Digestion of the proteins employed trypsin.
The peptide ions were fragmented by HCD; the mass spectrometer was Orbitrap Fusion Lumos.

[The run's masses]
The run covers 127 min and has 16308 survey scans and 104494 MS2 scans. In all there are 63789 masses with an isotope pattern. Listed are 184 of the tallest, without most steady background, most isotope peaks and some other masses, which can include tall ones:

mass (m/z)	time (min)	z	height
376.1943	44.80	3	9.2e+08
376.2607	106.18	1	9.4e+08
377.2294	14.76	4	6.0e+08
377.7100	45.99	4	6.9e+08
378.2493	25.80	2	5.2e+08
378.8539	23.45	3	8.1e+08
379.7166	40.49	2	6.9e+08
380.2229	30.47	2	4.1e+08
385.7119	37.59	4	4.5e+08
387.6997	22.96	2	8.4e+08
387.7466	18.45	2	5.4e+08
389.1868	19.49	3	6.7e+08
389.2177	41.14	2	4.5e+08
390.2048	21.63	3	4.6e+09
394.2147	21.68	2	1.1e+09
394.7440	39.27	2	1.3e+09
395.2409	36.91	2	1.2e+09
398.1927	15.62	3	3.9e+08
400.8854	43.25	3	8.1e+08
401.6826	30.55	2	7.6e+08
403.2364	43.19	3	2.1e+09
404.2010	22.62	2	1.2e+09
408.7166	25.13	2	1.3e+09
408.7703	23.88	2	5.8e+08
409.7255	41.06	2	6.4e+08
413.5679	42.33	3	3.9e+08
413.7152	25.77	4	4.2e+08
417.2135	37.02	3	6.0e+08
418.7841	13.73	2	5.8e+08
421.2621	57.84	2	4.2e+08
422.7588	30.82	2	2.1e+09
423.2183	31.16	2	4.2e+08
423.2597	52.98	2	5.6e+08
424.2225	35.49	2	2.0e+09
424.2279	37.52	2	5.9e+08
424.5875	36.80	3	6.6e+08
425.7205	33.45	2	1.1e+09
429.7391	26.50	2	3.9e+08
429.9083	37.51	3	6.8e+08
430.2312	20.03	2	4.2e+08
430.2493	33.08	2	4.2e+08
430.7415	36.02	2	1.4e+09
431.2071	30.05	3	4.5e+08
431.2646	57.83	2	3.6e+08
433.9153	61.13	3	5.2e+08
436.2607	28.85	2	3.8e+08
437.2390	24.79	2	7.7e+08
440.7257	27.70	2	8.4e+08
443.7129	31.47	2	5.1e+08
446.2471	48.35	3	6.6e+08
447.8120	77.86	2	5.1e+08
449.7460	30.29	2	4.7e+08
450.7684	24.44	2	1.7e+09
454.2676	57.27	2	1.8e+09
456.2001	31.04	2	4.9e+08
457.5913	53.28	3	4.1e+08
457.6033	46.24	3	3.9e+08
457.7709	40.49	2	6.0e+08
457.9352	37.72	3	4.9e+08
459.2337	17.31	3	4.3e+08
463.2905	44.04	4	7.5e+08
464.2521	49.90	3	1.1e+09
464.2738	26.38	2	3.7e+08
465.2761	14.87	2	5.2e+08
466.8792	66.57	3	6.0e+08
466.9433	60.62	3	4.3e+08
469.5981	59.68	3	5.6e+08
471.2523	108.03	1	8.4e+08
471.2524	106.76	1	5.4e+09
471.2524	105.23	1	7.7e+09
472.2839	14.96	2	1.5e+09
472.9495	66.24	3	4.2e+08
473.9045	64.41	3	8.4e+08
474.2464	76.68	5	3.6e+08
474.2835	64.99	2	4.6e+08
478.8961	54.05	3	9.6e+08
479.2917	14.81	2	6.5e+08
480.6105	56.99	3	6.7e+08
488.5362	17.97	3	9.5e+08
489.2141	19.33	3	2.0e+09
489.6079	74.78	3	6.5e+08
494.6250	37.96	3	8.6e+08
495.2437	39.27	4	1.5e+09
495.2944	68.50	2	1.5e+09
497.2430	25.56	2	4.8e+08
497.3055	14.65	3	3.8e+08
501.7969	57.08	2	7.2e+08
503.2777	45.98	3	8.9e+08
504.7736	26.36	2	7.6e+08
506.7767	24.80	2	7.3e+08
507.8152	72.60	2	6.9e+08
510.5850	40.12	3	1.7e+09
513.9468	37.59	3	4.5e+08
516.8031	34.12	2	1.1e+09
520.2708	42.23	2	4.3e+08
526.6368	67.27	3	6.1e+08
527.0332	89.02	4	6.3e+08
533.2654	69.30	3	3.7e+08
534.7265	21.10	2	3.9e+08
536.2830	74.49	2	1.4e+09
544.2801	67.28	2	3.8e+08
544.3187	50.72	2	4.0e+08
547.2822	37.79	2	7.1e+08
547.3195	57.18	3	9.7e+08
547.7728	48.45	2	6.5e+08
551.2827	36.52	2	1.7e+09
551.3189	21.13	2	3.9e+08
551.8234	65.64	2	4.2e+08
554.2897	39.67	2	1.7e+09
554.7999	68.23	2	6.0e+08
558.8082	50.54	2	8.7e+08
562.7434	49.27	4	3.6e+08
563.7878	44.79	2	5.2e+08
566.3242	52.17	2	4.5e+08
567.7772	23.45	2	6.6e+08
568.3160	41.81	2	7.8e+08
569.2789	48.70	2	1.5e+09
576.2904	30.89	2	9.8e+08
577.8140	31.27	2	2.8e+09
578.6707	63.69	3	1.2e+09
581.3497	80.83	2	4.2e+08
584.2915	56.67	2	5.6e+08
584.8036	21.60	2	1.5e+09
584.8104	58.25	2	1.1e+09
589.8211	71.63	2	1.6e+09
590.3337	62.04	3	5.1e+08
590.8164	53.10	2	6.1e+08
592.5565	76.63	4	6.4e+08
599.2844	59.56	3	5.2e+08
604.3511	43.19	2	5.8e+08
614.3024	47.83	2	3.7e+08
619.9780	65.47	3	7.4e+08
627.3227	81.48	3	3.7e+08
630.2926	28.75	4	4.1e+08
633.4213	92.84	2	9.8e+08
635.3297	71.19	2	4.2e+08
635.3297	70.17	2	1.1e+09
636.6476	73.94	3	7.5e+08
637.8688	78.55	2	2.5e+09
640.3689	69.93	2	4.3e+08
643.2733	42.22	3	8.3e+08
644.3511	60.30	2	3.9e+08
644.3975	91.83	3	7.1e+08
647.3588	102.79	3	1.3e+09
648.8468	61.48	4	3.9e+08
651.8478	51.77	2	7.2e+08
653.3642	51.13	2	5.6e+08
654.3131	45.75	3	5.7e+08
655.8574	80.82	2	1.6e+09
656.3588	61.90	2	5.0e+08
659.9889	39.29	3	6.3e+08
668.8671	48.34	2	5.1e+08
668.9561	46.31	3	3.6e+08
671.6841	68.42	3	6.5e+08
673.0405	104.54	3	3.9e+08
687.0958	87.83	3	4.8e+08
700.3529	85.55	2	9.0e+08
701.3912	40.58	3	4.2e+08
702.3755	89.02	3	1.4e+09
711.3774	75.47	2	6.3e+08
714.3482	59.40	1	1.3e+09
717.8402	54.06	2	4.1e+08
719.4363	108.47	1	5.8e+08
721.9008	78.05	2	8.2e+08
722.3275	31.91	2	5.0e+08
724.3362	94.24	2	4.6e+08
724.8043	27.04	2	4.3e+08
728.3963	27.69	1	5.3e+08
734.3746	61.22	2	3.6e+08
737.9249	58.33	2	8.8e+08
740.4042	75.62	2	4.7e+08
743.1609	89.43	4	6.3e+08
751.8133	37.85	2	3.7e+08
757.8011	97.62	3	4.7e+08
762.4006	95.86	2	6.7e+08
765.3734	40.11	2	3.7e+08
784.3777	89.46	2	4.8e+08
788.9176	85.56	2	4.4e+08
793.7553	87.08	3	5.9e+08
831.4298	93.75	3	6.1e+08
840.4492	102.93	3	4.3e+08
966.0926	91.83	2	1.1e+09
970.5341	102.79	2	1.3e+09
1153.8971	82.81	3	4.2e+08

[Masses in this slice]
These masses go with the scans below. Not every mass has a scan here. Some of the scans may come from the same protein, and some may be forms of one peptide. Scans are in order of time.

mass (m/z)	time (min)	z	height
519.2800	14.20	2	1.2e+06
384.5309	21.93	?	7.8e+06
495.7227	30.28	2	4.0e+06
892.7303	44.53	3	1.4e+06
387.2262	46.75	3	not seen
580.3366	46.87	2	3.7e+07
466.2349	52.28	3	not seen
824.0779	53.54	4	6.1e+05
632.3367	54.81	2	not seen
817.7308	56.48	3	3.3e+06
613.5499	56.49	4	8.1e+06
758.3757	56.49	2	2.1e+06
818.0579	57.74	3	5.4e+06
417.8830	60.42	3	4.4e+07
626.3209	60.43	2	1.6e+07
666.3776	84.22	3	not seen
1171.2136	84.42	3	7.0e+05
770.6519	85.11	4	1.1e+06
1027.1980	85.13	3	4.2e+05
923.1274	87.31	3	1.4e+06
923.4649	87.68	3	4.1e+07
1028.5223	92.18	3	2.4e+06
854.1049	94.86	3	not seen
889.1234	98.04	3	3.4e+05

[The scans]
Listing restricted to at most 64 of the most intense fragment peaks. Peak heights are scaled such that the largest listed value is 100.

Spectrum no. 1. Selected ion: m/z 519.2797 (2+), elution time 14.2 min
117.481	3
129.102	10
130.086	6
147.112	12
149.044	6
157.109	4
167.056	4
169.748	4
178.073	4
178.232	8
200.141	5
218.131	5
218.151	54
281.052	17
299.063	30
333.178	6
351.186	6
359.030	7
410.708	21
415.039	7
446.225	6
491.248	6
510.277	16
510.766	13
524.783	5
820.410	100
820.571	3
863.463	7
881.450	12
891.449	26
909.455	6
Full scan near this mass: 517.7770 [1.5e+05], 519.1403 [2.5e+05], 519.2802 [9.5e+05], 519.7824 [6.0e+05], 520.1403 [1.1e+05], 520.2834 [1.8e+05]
Candidate: RHGPVSADAK, near certain
Identified fragments:
y1 147.112
y2 218.151
y3 333.178
y5 491.248
y9 881.450
b3 351.186
b8 820.410
b8^2+ 410.708
b9 891.449
b9^2+ 446.225
y1-H2O 129.102
y1-NH3 130.086
y2-H2O 200.141
precursor-H2O^2+ 510.277
precursor-NH3^2+ 510.766

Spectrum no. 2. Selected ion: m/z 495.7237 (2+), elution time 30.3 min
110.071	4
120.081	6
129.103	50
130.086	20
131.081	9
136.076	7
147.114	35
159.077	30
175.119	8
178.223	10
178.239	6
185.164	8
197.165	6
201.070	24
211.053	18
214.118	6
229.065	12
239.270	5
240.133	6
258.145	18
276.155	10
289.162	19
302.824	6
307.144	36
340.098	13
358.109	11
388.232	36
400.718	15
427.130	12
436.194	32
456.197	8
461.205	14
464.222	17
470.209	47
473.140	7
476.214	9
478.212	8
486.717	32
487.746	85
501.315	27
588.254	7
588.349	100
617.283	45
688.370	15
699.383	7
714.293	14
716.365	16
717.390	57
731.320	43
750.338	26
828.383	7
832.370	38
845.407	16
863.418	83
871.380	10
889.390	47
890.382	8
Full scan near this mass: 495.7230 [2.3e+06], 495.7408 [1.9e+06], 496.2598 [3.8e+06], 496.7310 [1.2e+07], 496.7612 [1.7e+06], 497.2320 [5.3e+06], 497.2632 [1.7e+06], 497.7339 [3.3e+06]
Candidate: TGTNFYC(cam)K, near certain
Identified fragments:
y1 147.114
y2 307.144
y3 470.209
y4 617.283
y5 731.320
y6 832.370
y7 889.390
b2 159.077
y1-H2O 129.103
y1-NH3 130.086
y5-NH3 714.293
y7-H2O 871.380
y7-H2O^2+ 436.194
a2 131.081
precursor-H2O^2+ 486.717
immonium F 120.081
immonium Y 136.076

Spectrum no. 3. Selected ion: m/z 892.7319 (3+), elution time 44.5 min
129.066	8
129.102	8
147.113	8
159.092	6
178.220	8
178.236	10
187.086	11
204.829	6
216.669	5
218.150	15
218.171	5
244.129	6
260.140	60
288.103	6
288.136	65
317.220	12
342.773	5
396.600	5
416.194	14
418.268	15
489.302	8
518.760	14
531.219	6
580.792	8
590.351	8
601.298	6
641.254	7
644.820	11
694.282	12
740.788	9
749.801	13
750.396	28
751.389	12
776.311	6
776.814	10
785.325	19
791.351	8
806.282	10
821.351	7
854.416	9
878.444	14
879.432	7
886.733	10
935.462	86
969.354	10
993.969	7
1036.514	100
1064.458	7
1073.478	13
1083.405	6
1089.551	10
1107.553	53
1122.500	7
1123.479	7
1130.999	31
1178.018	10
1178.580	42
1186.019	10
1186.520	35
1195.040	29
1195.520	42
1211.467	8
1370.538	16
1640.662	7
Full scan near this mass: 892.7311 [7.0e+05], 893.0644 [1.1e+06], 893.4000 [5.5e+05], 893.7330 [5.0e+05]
Candidate: TWQDC(cam)DYKDSAQAATGQC(cam)TATVAK, near certain
Identified fragments:
y1 147.113
y2 218.150
y3 317.220
y4 418.268
y5 489.302
y6 590.351
y7 750.396
y8 878.444
y9 935.462
y10 1036.514
y10^2+ 518.760
y11 1107.553
y12 1178.580
y17^2+ 854.416
y20^2+ 1073.478
y21^2+ 1130.999
y22^2+ 1195.040
b2 288.136
b3 416.194
b4 531.219
b6 806.282
b7 969.354
b11 1370.538
b12^2+ 749.801
b13^2+ 785.325
b14 1640.662
y1-H2O 129.102
y11-H2O 1089.551
y12-H2O^2+ 580.792
y13-H2O^2+ 644.820
y20-H2O^2+ 1064.458
y21-NH3^2+ 1122.500
y22-H2O^2+ 1186.019
y22-NH3^2+ 1186.520
b10-H2O^2+ 641.254
b12-H2O^2+ 740.788
b13-H2O^2+ 776.311
b13-NH3^2+ 776.814
a2 260.140
precursor-H2O^3+ 886.733
internal KD 244.129
immonium W 159.092

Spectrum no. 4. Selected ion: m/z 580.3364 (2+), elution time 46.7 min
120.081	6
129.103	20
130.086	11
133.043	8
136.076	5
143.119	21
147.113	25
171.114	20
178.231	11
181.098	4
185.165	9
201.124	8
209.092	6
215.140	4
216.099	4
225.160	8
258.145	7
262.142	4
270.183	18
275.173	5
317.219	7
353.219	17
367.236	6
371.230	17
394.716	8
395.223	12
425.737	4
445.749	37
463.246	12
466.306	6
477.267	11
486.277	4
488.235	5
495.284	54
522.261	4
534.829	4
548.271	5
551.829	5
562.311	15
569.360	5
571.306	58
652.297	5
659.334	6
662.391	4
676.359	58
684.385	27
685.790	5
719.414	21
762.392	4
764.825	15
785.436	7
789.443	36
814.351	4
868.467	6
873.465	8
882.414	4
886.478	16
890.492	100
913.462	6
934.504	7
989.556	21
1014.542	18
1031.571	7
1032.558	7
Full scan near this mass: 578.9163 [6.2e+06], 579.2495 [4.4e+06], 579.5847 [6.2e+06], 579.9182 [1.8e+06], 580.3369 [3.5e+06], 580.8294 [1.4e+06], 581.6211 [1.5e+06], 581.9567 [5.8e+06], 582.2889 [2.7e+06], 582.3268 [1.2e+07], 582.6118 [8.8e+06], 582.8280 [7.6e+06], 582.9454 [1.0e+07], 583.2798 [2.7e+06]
Candidate: GLVTINVC(cam)RK, near certain
Identified fragments:
y1 147.113
y3 463.246
y4 562.311
y5 676.359
y6 789.443
y6^2+ 395.223
y7 890.492
y7^2+ 445.749
y8 989.556
y8^2+ 495.284
y9^2+ 551.829
b2 171.114
b3 270.183
b4 371.230
y1-H2O 129.103
y1-NH3 130.086
y5-NH3 659.334
y7-NH3 873.465
y8-H2O^2+ 486.277
b4-H2O 353.219
b5-H2O 466.306
a2 143.119
internal VT 201.124
internal TI 215.140
immonium C(cam) 133.043
Apparently also in the isolation window: QPSQGPTFGIK/2 at m/z 580.31, with y3 317.219, y6 662.391, y7 719.414, y9 934.504

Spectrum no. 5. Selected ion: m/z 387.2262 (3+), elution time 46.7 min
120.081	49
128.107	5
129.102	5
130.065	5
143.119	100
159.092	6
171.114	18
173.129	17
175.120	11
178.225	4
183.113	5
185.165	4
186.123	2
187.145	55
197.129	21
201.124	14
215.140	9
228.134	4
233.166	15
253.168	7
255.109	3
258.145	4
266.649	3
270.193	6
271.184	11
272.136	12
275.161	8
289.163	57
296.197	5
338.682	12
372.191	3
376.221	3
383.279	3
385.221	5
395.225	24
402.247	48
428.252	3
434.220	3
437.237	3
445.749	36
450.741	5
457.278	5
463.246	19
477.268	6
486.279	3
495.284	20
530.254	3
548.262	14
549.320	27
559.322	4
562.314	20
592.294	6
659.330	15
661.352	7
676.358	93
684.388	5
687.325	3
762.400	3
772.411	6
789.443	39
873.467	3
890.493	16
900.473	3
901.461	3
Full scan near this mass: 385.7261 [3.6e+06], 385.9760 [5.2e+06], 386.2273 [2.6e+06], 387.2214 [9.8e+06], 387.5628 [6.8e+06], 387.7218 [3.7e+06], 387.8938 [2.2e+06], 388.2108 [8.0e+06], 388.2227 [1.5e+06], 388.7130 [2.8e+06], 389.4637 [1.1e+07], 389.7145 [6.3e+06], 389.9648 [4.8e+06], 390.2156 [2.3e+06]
Same neutral mass as scan 4, in a different charge state and at about the same time. Shared peaks include that scan's y3, y4, y5, y6, y6^2+, y7, y7^2+ and y8^2+.
Candidate: GLVTINVC(cam)RK, near certain
Identified fragments:
y3 463.246
y4 562.314
y5 676.358
y5^2+ 338.682
y6 789.443
y6^2+ 395.225
y7 890.493
y7^2+ 445.749
y8^2+ 495.284
b2 171.114
y1-H2O 129.102
y5-NH3 659.330
y6-NH3 772.411
y7-NH3 873.467
y7-NH3^2+ 437.237
y8-H2O^2+ 486.279
a2 143.119
internal VT-CO 173.129
internal VT-H2O 183.113
internal TI-CO 187.145
internal TI-H2O 197.129
internal VT 201.124
internal TI 215.140
internal IN 228.134
internal VTIN 428.252
internal NVC(cam)R 530.254

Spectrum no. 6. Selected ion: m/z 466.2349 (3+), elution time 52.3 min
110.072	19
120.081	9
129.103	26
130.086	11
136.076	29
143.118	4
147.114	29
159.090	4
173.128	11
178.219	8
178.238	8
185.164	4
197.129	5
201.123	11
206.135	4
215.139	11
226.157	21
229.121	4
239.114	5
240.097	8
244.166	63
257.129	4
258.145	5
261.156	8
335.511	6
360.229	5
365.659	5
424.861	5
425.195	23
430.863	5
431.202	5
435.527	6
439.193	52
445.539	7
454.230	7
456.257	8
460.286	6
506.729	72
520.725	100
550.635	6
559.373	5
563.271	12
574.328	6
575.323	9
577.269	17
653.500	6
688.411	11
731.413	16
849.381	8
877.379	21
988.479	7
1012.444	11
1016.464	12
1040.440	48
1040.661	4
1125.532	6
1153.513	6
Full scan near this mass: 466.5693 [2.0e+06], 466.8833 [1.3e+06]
Candidate: HFREC(cam)FYIPK, near certain
Identified fragments:
y1 147.114
y2 244.166
b5^2+ 365.659
b6 877.379
b6^2+ 439.193
b7 1040.440
b7^2+ 520.725
b8^2+ 577.269
y1-H2O 129.103
y1-NH3 130.086
y2-H2O 226.157
a6 849.381
a7 1012.444
immonium H 110.072
immonium F 120.081
immonium Y 136.076

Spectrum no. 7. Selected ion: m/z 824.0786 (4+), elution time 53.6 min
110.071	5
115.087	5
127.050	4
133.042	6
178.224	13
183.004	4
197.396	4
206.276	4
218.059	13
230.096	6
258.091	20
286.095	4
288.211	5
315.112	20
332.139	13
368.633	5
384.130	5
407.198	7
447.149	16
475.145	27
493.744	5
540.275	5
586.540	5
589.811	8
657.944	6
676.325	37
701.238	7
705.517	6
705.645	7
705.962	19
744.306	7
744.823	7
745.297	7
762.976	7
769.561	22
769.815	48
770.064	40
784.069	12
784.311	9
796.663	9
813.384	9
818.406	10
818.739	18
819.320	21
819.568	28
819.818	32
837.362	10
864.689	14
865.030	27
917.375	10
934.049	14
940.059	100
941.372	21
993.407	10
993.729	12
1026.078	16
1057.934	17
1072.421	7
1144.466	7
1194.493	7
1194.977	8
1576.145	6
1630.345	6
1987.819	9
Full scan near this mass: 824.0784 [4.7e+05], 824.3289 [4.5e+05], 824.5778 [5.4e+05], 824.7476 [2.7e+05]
Candidate: C(cam)GPC(cam)PEGFTGN(deam)GSHC(cam)ADVNEC(cam)TAHPC(cam)FPR with an M+1 precursor, very likely
Identified fragments:
y5 676.325
y6 813.384
y6^2+ 407.198
y14^2+ 837.362
y15^2+ 917.375
y18^2+ 1057.934
y20^3+ 762.976
y21^2+ 1194.493
y21^3+ 796.663
y23^3+ 864.689
y25^3+ 940.059
y26^3+ 993.407
y26^4+ 745.297
y27^4+ 769.561
b2 218.059
b3 315.112
b4 475.145
b6 701.238
a1 133.042
a4 447.149
precursor-H2O^4+ 819.320
precursor-NH3^4+ 819.568
internal PC(cam)-CO 230.096
internal PC(cam) 258.091
immonium H 110.071
y27^4+ M+1 769.815
y27^4+ M+2 770.064
precursor-NH3^4+ M+1 819.818
y23^3+ M+1 865.030

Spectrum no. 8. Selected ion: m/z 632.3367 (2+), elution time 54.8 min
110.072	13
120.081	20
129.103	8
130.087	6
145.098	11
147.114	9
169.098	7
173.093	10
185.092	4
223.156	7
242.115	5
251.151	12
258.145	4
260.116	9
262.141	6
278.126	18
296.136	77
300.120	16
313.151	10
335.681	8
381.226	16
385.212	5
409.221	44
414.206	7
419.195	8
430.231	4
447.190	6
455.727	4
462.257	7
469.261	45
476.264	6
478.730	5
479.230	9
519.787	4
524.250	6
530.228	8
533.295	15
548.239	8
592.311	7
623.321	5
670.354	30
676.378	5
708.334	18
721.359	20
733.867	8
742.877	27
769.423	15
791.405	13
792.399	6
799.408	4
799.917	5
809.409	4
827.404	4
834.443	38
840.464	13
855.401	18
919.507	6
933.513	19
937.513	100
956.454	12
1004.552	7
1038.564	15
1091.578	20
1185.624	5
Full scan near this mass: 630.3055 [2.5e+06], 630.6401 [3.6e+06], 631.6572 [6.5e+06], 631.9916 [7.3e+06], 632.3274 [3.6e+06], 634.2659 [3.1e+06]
Candidate: TASAVIELTC(cam)AK, near certain
Identified fragments:
y1 147.114
y4 479.230
y5 592.311
y6 721.359
y7 834.443
y8 933.513
y9 1004.552
y10 1091.578
b2 173.093
b5 430.231
y1-H2O 129.103
y1-NH3 130.087
b3-H2O 242.115
b4-H2O 313.151
a2 145.098
internal SAV 258.145

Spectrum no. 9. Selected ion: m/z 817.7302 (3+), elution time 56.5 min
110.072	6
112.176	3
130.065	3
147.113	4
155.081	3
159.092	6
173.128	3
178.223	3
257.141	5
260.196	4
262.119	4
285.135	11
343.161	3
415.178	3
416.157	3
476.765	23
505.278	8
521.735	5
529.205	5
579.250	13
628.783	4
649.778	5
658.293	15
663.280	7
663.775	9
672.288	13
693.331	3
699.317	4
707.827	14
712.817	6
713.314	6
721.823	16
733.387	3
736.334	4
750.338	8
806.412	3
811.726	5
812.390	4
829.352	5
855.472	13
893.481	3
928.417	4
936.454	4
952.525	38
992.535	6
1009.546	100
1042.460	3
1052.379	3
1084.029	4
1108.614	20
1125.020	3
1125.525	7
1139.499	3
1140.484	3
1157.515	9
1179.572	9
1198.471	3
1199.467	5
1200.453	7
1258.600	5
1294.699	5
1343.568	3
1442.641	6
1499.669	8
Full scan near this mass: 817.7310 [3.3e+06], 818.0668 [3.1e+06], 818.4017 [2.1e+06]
Candidate: HFEDGKDVNDWVGPPNNNGVIK, near certain
Identified fragments:
y1 147.113
y2 260.196
y8 855.472
y9 952.525
y9^2+ 476.765
y10 1009.546
y10^2+ 505.278
y11 1108.614
y12 1294.699
y20^2+ 1084.029
b2 285.135
b4 529.205
b7 829.352
b7^2+ 415.178
b8 928.417
b9 1042.460
b9^2+ 521.735
b10^2+ 579.250
b11 1343.568
b11^2+ 672.288
b12 1442.641
b12^2+ 721.823
b13 1499.669
b13^2+ 750.338
b11-H2O^2+ 663.280
b11-NH3^2+ 663.775
b12-H2O^2+ 712.817
b12-NH3^2+ 713.314
a2 257.141
precursor-H2O^3+ 811.726
internal GP 155.081
internal NDW 416.157
immonium H 110.072
immonium W 159.092

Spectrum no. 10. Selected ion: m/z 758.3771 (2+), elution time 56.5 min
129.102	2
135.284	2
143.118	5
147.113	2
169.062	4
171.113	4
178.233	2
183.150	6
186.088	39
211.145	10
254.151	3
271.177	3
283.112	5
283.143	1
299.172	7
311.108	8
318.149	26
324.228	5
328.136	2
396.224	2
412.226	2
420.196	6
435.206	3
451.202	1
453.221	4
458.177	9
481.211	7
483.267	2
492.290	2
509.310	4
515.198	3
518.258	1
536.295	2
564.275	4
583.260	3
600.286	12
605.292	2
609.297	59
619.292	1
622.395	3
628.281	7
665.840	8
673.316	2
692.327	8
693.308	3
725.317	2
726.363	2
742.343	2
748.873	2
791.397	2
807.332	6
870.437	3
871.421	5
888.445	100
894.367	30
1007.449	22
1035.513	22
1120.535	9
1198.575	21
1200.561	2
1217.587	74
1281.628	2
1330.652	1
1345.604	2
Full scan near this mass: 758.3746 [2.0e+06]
Candidate: ANIPLISNEEC(cam)QK, near certain
Identified fragments:
y1 147.113
y3 435.206
y6 807.332
y7 894.367
y8 1007.449
y9 1120.535
y10 1217.587
y10^2+ 609.297
y11^2+ 665.840
b2 186.088
b3 299.172
b4 396.224
b5 509.310
b6 622.395
y1-H2O 129.102
y10-NH3 1200.561
y10-H2O^2+ 600.286
b2-NH3 169.062
a3 271.177
internal IP-CO 183.150
internal IP 211.145
internal IPL 324.228

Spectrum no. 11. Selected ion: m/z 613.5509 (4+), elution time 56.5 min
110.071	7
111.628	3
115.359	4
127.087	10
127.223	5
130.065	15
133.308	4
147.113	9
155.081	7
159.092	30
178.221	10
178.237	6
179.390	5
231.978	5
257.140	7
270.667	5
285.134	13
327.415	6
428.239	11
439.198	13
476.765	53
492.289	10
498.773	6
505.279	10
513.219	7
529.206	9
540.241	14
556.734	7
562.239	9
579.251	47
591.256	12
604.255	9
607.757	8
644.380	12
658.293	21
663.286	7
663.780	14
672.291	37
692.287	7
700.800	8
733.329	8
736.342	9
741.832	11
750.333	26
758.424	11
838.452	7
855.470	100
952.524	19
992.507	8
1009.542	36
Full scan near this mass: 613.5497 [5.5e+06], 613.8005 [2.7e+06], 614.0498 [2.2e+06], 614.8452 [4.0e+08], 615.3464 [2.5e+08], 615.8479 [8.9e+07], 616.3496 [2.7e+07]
Same neutral mass as scan 9, at another charge and at about the same time. Shared peaks include scan 9's b11^2+, b13^2+, y1, y8, y9, y9^2+, y10 and y10^2+.
Candidate: HFEDGKDVNDWVGPPNNNGVIK, very likely
Identified fragments:
y1 147.113
y6 644.380
y7 758.424
y8 855.470
y8^2+ 428.239
y9 952.524
y9^2+ 476.765
y10 1009.542
y10^2+ 505.279
b2 285.134
b4 529.206
b10^2+ 579.251
b11^2+ 672.291
b13^2+ 750.333
y8-NH3 838.452
y10-NH3 992.507
b9-NH3^2+ 513.219
b11-H2O^2+ 663.286
b11-NH3^2+ 663.780
b13-NH3^2+ 741.832
a2 257.140
internal GP-CO 127.087
internal GP 155.081
immonium H 110.071
immonium W 159.092

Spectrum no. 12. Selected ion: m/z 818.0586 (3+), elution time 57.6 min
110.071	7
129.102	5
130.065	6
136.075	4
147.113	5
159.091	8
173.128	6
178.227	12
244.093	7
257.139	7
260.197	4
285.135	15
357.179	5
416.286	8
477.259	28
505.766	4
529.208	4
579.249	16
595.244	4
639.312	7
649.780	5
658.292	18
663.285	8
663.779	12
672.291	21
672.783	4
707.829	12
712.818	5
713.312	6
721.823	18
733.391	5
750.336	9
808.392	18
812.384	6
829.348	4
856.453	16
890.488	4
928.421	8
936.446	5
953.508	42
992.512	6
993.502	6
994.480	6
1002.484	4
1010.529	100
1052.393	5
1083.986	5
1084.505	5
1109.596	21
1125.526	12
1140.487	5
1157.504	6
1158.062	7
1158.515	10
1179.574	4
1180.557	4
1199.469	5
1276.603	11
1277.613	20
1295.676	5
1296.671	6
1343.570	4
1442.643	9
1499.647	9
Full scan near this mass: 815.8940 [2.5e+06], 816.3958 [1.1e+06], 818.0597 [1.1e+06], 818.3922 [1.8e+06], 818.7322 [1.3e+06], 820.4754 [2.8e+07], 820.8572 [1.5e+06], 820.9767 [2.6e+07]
Against scan 11, this peptide measures about 0.98 Da heavier. Recurring here: scan 11's b2, b4, b10^2+, b11^2+, b13^2+ and y1. Shifted by that mass, divided by the ion's charge: scan 11's y8 to 856.453, y9 to 953.508, y9^2+ to 477.259, y10 to 1010.529, y10^2+ to 505.766.
Candidate: HFEDGKDVNDWVGPPNNN(deam)GVIK, likely or HFEDGKDVNDWVGPPN(deam)NNGVIK, long shot or HFEDGKDVNDWVGPPNN(deam)NGVIK, long shot
Positional isomers that this scan does not fully resolve.
Identified fragments (best match):
y1 147.113
y2 260.197
y4 416.286
y8 856.453
y9 953.508
y9^2+ 477.259
y10 1010.529
y10^2+ 505.766
y11 1109.596
y12 1295.676
y20^2+ 1084.505
y21^2+ 1158.062
b2 285.135
b4 529.208
b7 829.348
b8 928.421
b10 1157.504
b10^2+ 579.249
b11 1343.570
b11^2+ 672.291
b12 1442.643
b12^2+ 721.823
b13 1499.647
b13^2+ 750.336
y1-H2O 129.102
y10-NH3 993.502
b11-H2O^2+ 663.285
b11-NH3^2+ 663.779
b12-H2O^2+ 712.818
b12-NH3^2+ 713.312
a2 257.139
precursor-NH3^3+ 812.384
immonium H 110.071
immonium W 159.091
y12 M+1 1296.671

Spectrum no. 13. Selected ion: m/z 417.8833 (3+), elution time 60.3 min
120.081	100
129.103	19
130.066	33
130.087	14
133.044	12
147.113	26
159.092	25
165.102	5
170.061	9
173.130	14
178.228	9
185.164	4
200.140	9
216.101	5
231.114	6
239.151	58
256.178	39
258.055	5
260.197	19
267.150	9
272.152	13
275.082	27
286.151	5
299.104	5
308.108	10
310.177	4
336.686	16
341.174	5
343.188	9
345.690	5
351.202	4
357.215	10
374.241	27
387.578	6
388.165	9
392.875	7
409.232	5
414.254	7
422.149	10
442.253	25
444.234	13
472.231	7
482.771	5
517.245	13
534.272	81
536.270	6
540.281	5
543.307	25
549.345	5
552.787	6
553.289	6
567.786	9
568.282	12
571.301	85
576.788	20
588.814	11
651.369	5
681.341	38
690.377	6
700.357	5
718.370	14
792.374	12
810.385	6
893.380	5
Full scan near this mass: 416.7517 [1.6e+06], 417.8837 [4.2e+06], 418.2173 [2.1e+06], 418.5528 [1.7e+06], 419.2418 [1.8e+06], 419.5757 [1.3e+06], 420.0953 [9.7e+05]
Candidate: VRWEFC(cam)NLK, near certain
Identified fragments:
y1 147.113
y2 260.197
y3 374.241
y4 534.272
y5 681.341
y5^2+ 341.174
y6 810.385
y8^2+ 576.788
b2 256.178
b3 442.253
b4 571.301
b4^2+ 286.151
b5 718.370
y1-H2O 129.103
y1-NH3 130.087
y3-NH3 357.215
y4-NH3 517.245
y6-H2O 792.374
y8-H2O^2+ 567.786
b2-NH3 239.151
b4-H2O 553.289
b5-H2O 700.357
a4 543.307
a5 690.377
internal C(cam)N 275.082
internal FC(cam) 308.108
internal RW 343.188
internal C(cam)NL 388.165
internal FC(cam)N 422.149
internal RWE 472.231
immonium F 120.081
immonium C(cam) 133.044
immonium W 159.092

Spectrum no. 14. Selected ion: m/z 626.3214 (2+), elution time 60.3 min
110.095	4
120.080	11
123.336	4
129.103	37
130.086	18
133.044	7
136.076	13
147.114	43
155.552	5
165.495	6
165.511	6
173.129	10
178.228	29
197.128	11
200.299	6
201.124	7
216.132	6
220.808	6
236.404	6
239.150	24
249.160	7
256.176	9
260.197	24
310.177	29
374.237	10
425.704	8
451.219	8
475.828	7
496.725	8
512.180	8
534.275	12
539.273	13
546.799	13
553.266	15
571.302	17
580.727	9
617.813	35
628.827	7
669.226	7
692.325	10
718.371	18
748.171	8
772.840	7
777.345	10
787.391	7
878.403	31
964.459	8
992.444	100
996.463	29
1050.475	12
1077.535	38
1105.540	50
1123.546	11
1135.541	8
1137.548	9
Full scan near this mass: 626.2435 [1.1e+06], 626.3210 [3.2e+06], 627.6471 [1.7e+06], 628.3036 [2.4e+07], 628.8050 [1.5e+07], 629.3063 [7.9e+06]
Same neutral mass as scan 13, in a different charge state and at about the same time. Shared peaks include that scan's b2, b4, b5, y1, y2, y3 and y4.
Candidate: VRWEFC(cam)NLK, near certain
Identified fragments:
y1 147.114
y2 260.197
y3 374.237
y4 534.275
y7 996.463
b2 256.176
b4 571.302
b5 718.371
b6 878.403
b7 992.444
b7^2+ 496.725
b8 1105.540
b8^2+ 553.266
y1-H2O 129.103
y1-NH3 130.086
y8-NH3 1135.541
b2-NH3 239.150
a8 1077.535
precursor-NH3^2+ 617.813
immonium F 120.080
immonium C(cam) 133.044

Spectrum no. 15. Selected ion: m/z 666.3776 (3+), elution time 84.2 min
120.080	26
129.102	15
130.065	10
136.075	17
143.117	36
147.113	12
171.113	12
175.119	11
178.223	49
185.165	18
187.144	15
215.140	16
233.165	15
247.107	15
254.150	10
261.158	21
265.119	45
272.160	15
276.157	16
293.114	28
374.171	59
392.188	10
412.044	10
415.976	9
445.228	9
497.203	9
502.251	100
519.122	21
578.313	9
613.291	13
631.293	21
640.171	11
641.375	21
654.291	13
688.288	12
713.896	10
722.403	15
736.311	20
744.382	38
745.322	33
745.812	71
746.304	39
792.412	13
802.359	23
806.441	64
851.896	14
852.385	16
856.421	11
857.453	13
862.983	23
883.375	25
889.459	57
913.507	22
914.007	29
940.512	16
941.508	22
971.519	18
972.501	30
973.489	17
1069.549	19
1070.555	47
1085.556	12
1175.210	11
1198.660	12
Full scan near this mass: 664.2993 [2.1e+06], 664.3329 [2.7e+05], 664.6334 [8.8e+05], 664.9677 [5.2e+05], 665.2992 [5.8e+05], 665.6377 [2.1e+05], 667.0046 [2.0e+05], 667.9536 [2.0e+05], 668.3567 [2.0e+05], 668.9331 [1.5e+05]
Candidate: GITISVNLLLDSEPSGRPK with an M+1 precursor, very likely
Identified fragments:
y1 147.113
y6 641.375
y8 857.453
y10 1085.556
y11 1198.660
y15^2+ 806.441
y16^2+ 862.983
y17^2+ 913.507
b2 171.113
b3 272.160
y1-H2O 129.102
b3-H2O 254.150
a2 143.117
y17^2+ M+1 914.007

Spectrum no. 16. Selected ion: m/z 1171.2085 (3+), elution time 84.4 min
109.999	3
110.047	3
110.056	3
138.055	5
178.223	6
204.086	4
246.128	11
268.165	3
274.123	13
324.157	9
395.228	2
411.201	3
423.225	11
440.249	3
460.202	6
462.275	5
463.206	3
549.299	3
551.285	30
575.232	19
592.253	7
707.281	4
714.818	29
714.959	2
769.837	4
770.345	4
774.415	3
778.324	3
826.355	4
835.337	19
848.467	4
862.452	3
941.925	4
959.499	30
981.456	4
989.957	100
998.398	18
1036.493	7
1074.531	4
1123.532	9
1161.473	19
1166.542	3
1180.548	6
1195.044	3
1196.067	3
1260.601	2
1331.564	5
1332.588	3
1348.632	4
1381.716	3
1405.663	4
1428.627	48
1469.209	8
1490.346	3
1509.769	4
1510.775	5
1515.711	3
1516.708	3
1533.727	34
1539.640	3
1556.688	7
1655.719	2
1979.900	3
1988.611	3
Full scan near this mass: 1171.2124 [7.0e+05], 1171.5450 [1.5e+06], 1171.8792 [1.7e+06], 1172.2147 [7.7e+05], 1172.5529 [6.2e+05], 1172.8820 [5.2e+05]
Candidate: C(cam)LWDPPGPLSGPAGQPPEVQPGLYYGADEQC(cam)R, near certain
Identified fragments:
y3 463.206
y4 592.253
y5 707.281
y6 778.324
y7 835.337
y8 998.398
y9 1161.473
y11 1331.564
y12 1428.627
y12^2+ 714.818
y13 1556.688
y17^2+ 989.957
y21^2+ 1166.542
y22^2+ 1195.044
y28^2+ 1469.209
b2 274.123
b3 460.202
b4 575.232
b7 826.355
b9 1036.493
b10 1123.532
b11 1180.548
b13 1348.632
b14 1405.663
b15 1533.727
y13-NH3 1539.640
y13-H2O^2+ 769.837
y13-NH3^2+ 770.345
y17-NH3^2+ 981.456
b15-H2O 1515.711
b15-NH3 1516.708
a2 246.128
internal GPL 268.165
internal PPE 324.157
internal PPEV 423.225
internal PPGPL 462.275
internal PPEVQ 551.285

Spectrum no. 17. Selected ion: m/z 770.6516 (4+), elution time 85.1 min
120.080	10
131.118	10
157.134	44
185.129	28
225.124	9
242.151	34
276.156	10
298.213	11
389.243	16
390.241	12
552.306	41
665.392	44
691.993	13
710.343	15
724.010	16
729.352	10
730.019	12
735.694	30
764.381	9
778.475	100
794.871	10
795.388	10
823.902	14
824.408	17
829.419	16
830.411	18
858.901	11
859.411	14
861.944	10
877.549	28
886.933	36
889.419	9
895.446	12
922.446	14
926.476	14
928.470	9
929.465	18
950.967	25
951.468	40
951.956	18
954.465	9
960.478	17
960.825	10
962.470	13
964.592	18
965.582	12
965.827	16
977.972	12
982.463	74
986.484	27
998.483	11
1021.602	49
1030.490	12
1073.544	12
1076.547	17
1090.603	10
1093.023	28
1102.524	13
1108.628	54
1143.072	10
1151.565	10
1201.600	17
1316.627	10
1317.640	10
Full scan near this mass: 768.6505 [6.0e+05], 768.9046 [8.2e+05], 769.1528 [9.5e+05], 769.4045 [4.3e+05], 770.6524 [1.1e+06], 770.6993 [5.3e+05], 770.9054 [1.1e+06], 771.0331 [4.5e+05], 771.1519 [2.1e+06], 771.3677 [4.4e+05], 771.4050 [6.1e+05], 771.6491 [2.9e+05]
Candidate: ALLFTHDQFQDKNVDQASGSVLLYLEK, near certain
Identified fragments:
y2 276.156
y3 389.243
y4 552.306
y5 665.392
y6 778.475
y7 877.549
y9 1021.602
y10 1108.628
y25^3+ 965.827
b2 185.129
b3 298.213
b8 926.476
b9 1073.544
b10 1201.600
b11 1316.627
b14^2+ 829.419
b15^2+ 886.933
b16^2+ 950.967
b17^2+ 986.484
b21^2+ 1151.565
b17-NH3^2+ 977.972
b20-H2O^2+ 1093.023
a2 157.134
internal LLY 390.241
immonium F 120.080
b16^2+ M+1 951.468
b11 M+1 1317.640

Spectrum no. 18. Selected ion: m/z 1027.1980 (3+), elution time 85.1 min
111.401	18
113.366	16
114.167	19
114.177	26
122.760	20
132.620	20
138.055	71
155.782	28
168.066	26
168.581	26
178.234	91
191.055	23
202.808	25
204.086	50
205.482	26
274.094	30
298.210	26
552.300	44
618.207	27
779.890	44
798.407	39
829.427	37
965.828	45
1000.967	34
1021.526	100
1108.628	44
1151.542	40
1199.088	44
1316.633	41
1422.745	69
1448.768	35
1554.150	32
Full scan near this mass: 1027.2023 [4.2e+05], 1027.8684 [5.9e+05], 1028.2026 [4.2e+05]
Same neutral mass as scan 17, in a different charge state and at about the same time. The peaks in common include scan 17's b3, b11, b14^2+, b21^2+, y4 and y10.
Candidate: ALLFTHDQFQDKNVDQASGSVLLYLEK, very likely
Identified fragments:
y4 552.300
y10 1108.628
y13 1422.745
y21^2+ 1199.088
b3 298.210
b7 798.407
b11 1316.633
b13^2+ 779.890
b14^2+ 829.427
b21^2+ 1151.542
precursor-NH3^3+ 1021.526

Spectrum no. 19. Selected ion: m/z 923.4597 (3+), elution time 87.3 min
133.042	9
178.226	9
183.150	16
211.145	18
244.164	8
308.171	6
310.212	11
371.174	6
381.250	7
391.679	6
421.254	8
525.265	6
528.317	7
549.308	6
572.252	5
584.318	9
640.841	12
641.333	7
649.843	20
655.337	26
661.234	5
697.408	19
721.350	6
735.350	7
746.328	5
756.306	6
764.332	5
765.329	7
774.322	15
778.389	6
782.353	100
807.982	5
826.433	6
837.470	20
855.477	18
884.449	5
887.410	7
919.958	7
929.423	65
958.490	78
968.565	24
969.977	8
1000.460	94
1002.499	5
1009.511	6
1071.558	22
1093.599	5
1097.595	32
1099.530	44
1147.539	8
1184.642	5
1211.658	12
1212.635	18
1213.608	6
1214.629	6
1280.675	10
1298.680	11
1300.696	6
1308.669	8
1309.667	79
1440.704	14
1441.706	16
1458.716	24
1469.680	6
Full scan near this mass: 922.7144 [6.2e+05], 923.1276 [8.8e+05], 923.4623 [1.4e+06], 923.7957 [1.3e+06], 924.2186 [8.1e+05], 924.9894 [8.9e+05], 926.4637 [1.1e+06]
Candidate: AVHLYISALENSC(cam)PLVAFPC(cam)TNYK with an M+1 precursor, near certain
Identified fragments:
y4 525.265
y6 782.353
y6^2+ 391.679
y7 929.423
y8 1000.460
y9 1099.530
y11 1309.667
y11^2+ 655.337
y12 1469.680
y12^2+ 735.350
b3 308.171
b4 421.254
b5 584.318
b6 697.408
b8 855.477
b9 968.565
b10 1097.595
b10^2+ 549.308
b11 1211.658
b12 1298.680
b12^2+ 649.843
b13 1458.716
b14^2+ 778.389
b16^2+ 884.449
y6-H2O 764.332
y6-NH3 765.329
b8-H2O 837.470
b12-H2O 1280.675
b12-H2O^2+ 640.841
b12-NH3^2+ 641.333
b13-H2O 1440.704
b13-NH3 1441.706
b13-NH3^2+ 721.350
internal PL-CO 183.150
internal PL 211.145
internal PLV 310.212
internal C(cam)PL 371.174
internal PLVA 381.250
internal PLVAF 528.317
immonium C(cam) 133.042

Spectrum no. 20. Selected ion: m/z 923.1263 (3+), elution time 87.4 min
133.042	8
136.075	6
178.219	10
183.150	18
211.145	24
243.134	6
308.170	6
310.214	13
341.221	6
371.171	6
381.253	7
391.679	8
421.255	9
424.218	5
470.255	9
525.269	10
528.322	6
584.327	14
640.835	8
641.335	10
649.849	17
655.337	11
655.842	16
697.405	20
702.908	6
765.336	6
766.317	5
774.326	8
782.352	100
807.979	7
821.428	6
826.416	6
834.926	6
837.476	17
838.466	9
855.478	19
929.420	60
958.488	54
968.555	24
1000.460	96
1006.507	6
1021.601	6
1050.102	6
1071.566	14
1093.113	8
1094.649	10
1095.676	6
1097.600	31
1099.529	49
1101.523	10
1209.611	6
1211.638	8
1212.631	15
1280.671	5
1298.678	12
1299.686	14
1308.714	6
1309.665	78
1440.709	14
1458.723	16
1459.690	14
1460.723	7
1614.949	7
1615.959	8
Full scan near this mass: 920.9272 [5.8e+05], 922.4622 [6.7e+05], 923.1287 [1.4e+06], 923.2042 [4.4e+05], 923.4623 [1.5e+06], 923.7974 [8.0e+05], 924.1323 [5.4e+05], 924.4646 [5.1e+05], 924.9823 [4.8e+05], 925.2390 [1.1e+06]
Candidate: AVHLYISALENSC(cam)PLVAFPC(cam)TNYK, near certain
Identified fragments:
y3 424.218
y4 525.269
y6 782.352
y6^2+ 391.679
y7 929.420
y8 1000.460
y9 1099.529
y11 1309.665
y11^2+ 655.337
b3 308.170
b4 421.255
b5 584.327
b6 697.405
b8 855.478
b9 968.555
b10 1097.600
b11 1211.638
b12 1298.678
b12^2+ 649.849
b13 1458.723
b15^2+ 834.926
y6-NH3 765.336
b12-H2O 1280.671
b12-H2O^2+ 640.835
b12-NH3^2+ 641.335
b13-H2O 1440.709
b15-NH3^2+ 826.416
internal PL-CO 183.150
internal PL 211.145
internal LE 243.134
internal PLV 310.214
internal PLVA 381.253
internal PLVAF 528.322
immonium C(cam) 133.042
immonium Y 136.075
y11^2+ M+1 655.842
b12 M+1 1299.686

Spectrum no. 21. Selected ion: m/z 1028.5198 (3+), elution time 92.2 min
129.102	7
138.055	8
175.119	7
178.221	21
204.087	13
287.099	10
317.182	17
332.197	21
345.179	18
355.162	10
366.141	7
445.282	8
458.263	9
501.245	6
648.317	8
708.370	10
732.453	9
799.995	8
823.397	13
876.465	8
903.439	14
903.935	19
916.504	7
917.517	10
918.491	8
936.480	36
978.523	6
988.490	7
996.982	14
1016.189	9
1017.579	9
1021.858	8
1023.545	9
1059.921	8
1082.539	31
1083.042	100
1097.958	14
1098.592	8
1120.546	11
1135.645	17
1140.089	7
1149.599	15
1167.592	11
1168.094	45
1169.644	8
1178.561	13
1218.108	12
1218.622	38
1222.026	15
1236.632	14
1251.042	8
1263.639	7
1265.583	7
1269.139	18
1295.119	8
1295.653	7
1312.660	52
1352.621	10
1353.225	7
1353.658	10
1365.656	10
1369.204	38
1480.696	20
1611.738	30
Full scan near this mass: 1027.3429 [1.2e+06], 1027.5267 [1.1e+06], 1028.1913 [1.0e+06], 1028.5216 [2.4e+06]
Candidate: TSGVLSTTGIPFDREQQ(deam)EAFDVVVEVTR with an M+2 precursor, long shot or TSGVLSTTGIPFDREQ(deam)QEAFDVVVEVTR with an M+2 precursor, long shot
Identified fragments (best match):
y1 175.119
y8 916.504
y11 1263.639
y15^2+ 903.439
y18^2+ 1083.042
y20^2+ 1168.094
y21^2+ 1218.622
y22^2+ 1269.139
y23^2+ 1312.660
y24^2+ 1369.204
b4 345.179
b5 458.263
b10 917.517
b14-NH3^2+ 708.370
a4 317.182
precursor-H2O^3+ 1021.858
y15^2+ M+1 903.935

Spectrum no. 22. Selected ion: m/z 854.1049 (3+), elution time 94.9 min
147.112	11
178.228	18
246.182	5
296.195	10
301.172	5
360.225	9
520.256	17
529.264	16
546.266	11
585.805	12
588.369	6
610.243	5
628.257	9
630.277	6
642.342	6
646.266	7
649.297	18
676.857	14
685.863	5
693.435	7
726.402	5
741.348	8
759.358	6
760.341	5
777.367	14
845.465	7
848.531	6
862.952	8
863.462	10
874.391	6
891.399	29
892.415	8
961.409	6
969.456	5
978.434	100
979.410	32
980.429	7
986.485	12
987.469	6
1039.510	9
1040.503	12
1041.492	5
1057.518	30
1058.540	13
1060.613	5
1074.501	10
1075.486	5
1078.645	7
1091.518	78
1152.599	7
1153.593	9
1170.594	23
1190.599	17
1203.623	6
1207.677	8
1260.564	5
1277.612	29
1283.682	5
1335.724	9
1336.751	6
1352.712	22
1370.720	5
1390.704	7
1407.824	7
Candidate: GTGDDTVLNIALLSVISNQEC(cam)NVK, near certain
Identified fragments:
y1 147.112
y2 246.182
y3 360.225
y4 520.256
y5 649.297
y6 777.367
y7 891.399
y8 978.434
y9 1091.518
y9^2+ 546.266
y10 1190.599
y11 1277.612
y12 1390.704
b7 646.266
b8 759.358
b10 986.485
b11 1057.518
b12 1170.594
b13 1283.682
b14 1370.720
y6-NH3 760.341
y8-NH3 961.409
y9-NH3 1074.501
y11-NH3 1260.564
b7-H2O 628.257
b8-H2O 741.348
b10-NH3 969.456
b11-H2O 1039.510
b11-NH3 1040.503
b12-H2O 1152.599
b12-NH3 1153.593
b14-H2O 1352.712

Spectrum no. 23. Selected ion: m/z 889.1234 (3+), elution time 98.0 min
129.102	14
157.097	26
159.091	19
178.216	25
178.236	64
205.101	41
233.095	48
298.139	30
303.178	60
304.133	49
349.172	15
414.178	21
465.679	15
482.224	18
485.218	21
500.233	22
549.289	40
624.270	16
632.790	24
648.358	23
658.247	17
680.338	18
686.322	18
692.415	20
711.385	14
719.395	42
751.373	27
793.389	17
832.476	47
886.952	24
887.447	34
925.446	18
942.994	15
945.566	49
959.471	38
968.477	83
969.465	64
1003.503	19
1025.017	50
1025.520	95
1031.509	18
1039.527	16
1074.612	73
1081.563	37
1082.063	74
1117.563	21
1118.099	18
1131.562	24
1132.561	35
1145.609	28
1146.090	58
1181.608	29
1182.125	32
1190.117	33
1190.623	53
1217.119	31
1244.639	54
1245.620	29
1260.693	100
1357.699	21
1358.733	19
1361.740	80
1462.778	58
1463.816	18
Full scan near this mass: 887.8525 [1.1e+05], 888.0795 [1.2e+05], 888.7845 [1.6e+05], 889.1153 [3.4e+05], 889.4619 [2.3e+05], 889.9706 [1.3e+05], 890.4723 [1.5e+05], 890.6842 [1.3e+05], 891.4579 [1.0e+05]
Candidate: TMAAGALLYDNWILTAAHAVYDQR with an M+1 precursor, very likely
Identified fragments:
y2 303.178
y5 680.338
y6 751.373
y8 959.471
y10 1131.562
y11 1244.639
y12 1357.699
y15^2+ 886.952
y16^2+ 968.477
y17^2+ 1025.017
y18^2+ 1081.563
b2 233.095
b3 304.133
b23^2+ 1245.620
b5-H2O 414.178
b6-H2O 485.218
b8-H2O 711.385
a2 205.101
immonium W 159.091
y15^2+ M+1 887.447
y17^2+ M+1 1025.520
y18^2+ M+1 1082.063
y10 M+1 1132.561

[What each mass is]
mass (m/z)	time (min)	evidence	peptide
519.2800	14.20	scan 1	RHGPVSADAK
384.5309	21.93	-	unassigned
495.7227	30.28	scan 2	TGTNFYC(cam)K
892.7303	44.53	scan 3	TWQDC(cam)DYKDSAQAATGQC(cam)TATVAK
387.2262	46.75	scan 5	GLVTINVC(cam)RK
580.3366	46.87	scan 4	GLVTINVC(cam)RK
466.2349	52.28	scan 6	HFREC(cam)FYIPK
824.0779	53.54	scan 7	C(cam)GPC(cam)PEGFTGN(deam)GSHC(cam)ADVNEC(cam)TAHPC(cam)FPR with an M+1 precursor
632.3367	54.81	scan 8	TASAVIELTC(cam)AK
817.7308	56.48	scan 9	HFEDGKDVNDWVGPPNNNGVIK
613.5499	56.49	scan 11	HFEDGKDVNDWVGPPNNNGVIK
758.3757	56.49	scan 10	ANIPLISNEEC(cam)QK
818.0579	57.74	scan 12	HFEDGKDVNDWVGPPNNN(deam)GVIK (site uncertain)
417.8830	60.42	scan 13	VRWEFC(cam)NLK
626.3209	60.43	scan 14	VRWEFC(cam)NLK
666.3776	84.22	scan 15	GITISVNLLLDSEPSGRPK with an M+1 precursor
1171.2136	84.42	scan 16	C(cam)LWDPPGPLSGPAGQPPEVQPGLYYGADEQC(cam)R
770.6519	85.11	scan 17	ALLFTHDQFQDKNVDQASGSVLLYLEK
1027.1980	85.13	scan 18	ALLFTHDQFQDKNVDQASGSVLLYLEK
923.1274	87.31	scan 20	AVHLYISALENSC(cam)PLVAFPC(cam)TNYK
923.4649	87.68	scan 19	AVHLYISALENSC(cam)PLVAFPC(cam)TNYK with an M+1 precursor
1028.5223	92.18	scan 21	TSGVLSTTGIPFDREQQ(deam)EAFDVVVEVTR with an M+2 precursor (only a guess)
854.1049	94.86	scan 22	GTGDDTVLNIALLSVISNQEC(cam)NVK
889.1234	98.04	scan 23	TMAAGALLYDNWILTAAHAVYDQR with an M+1 precursor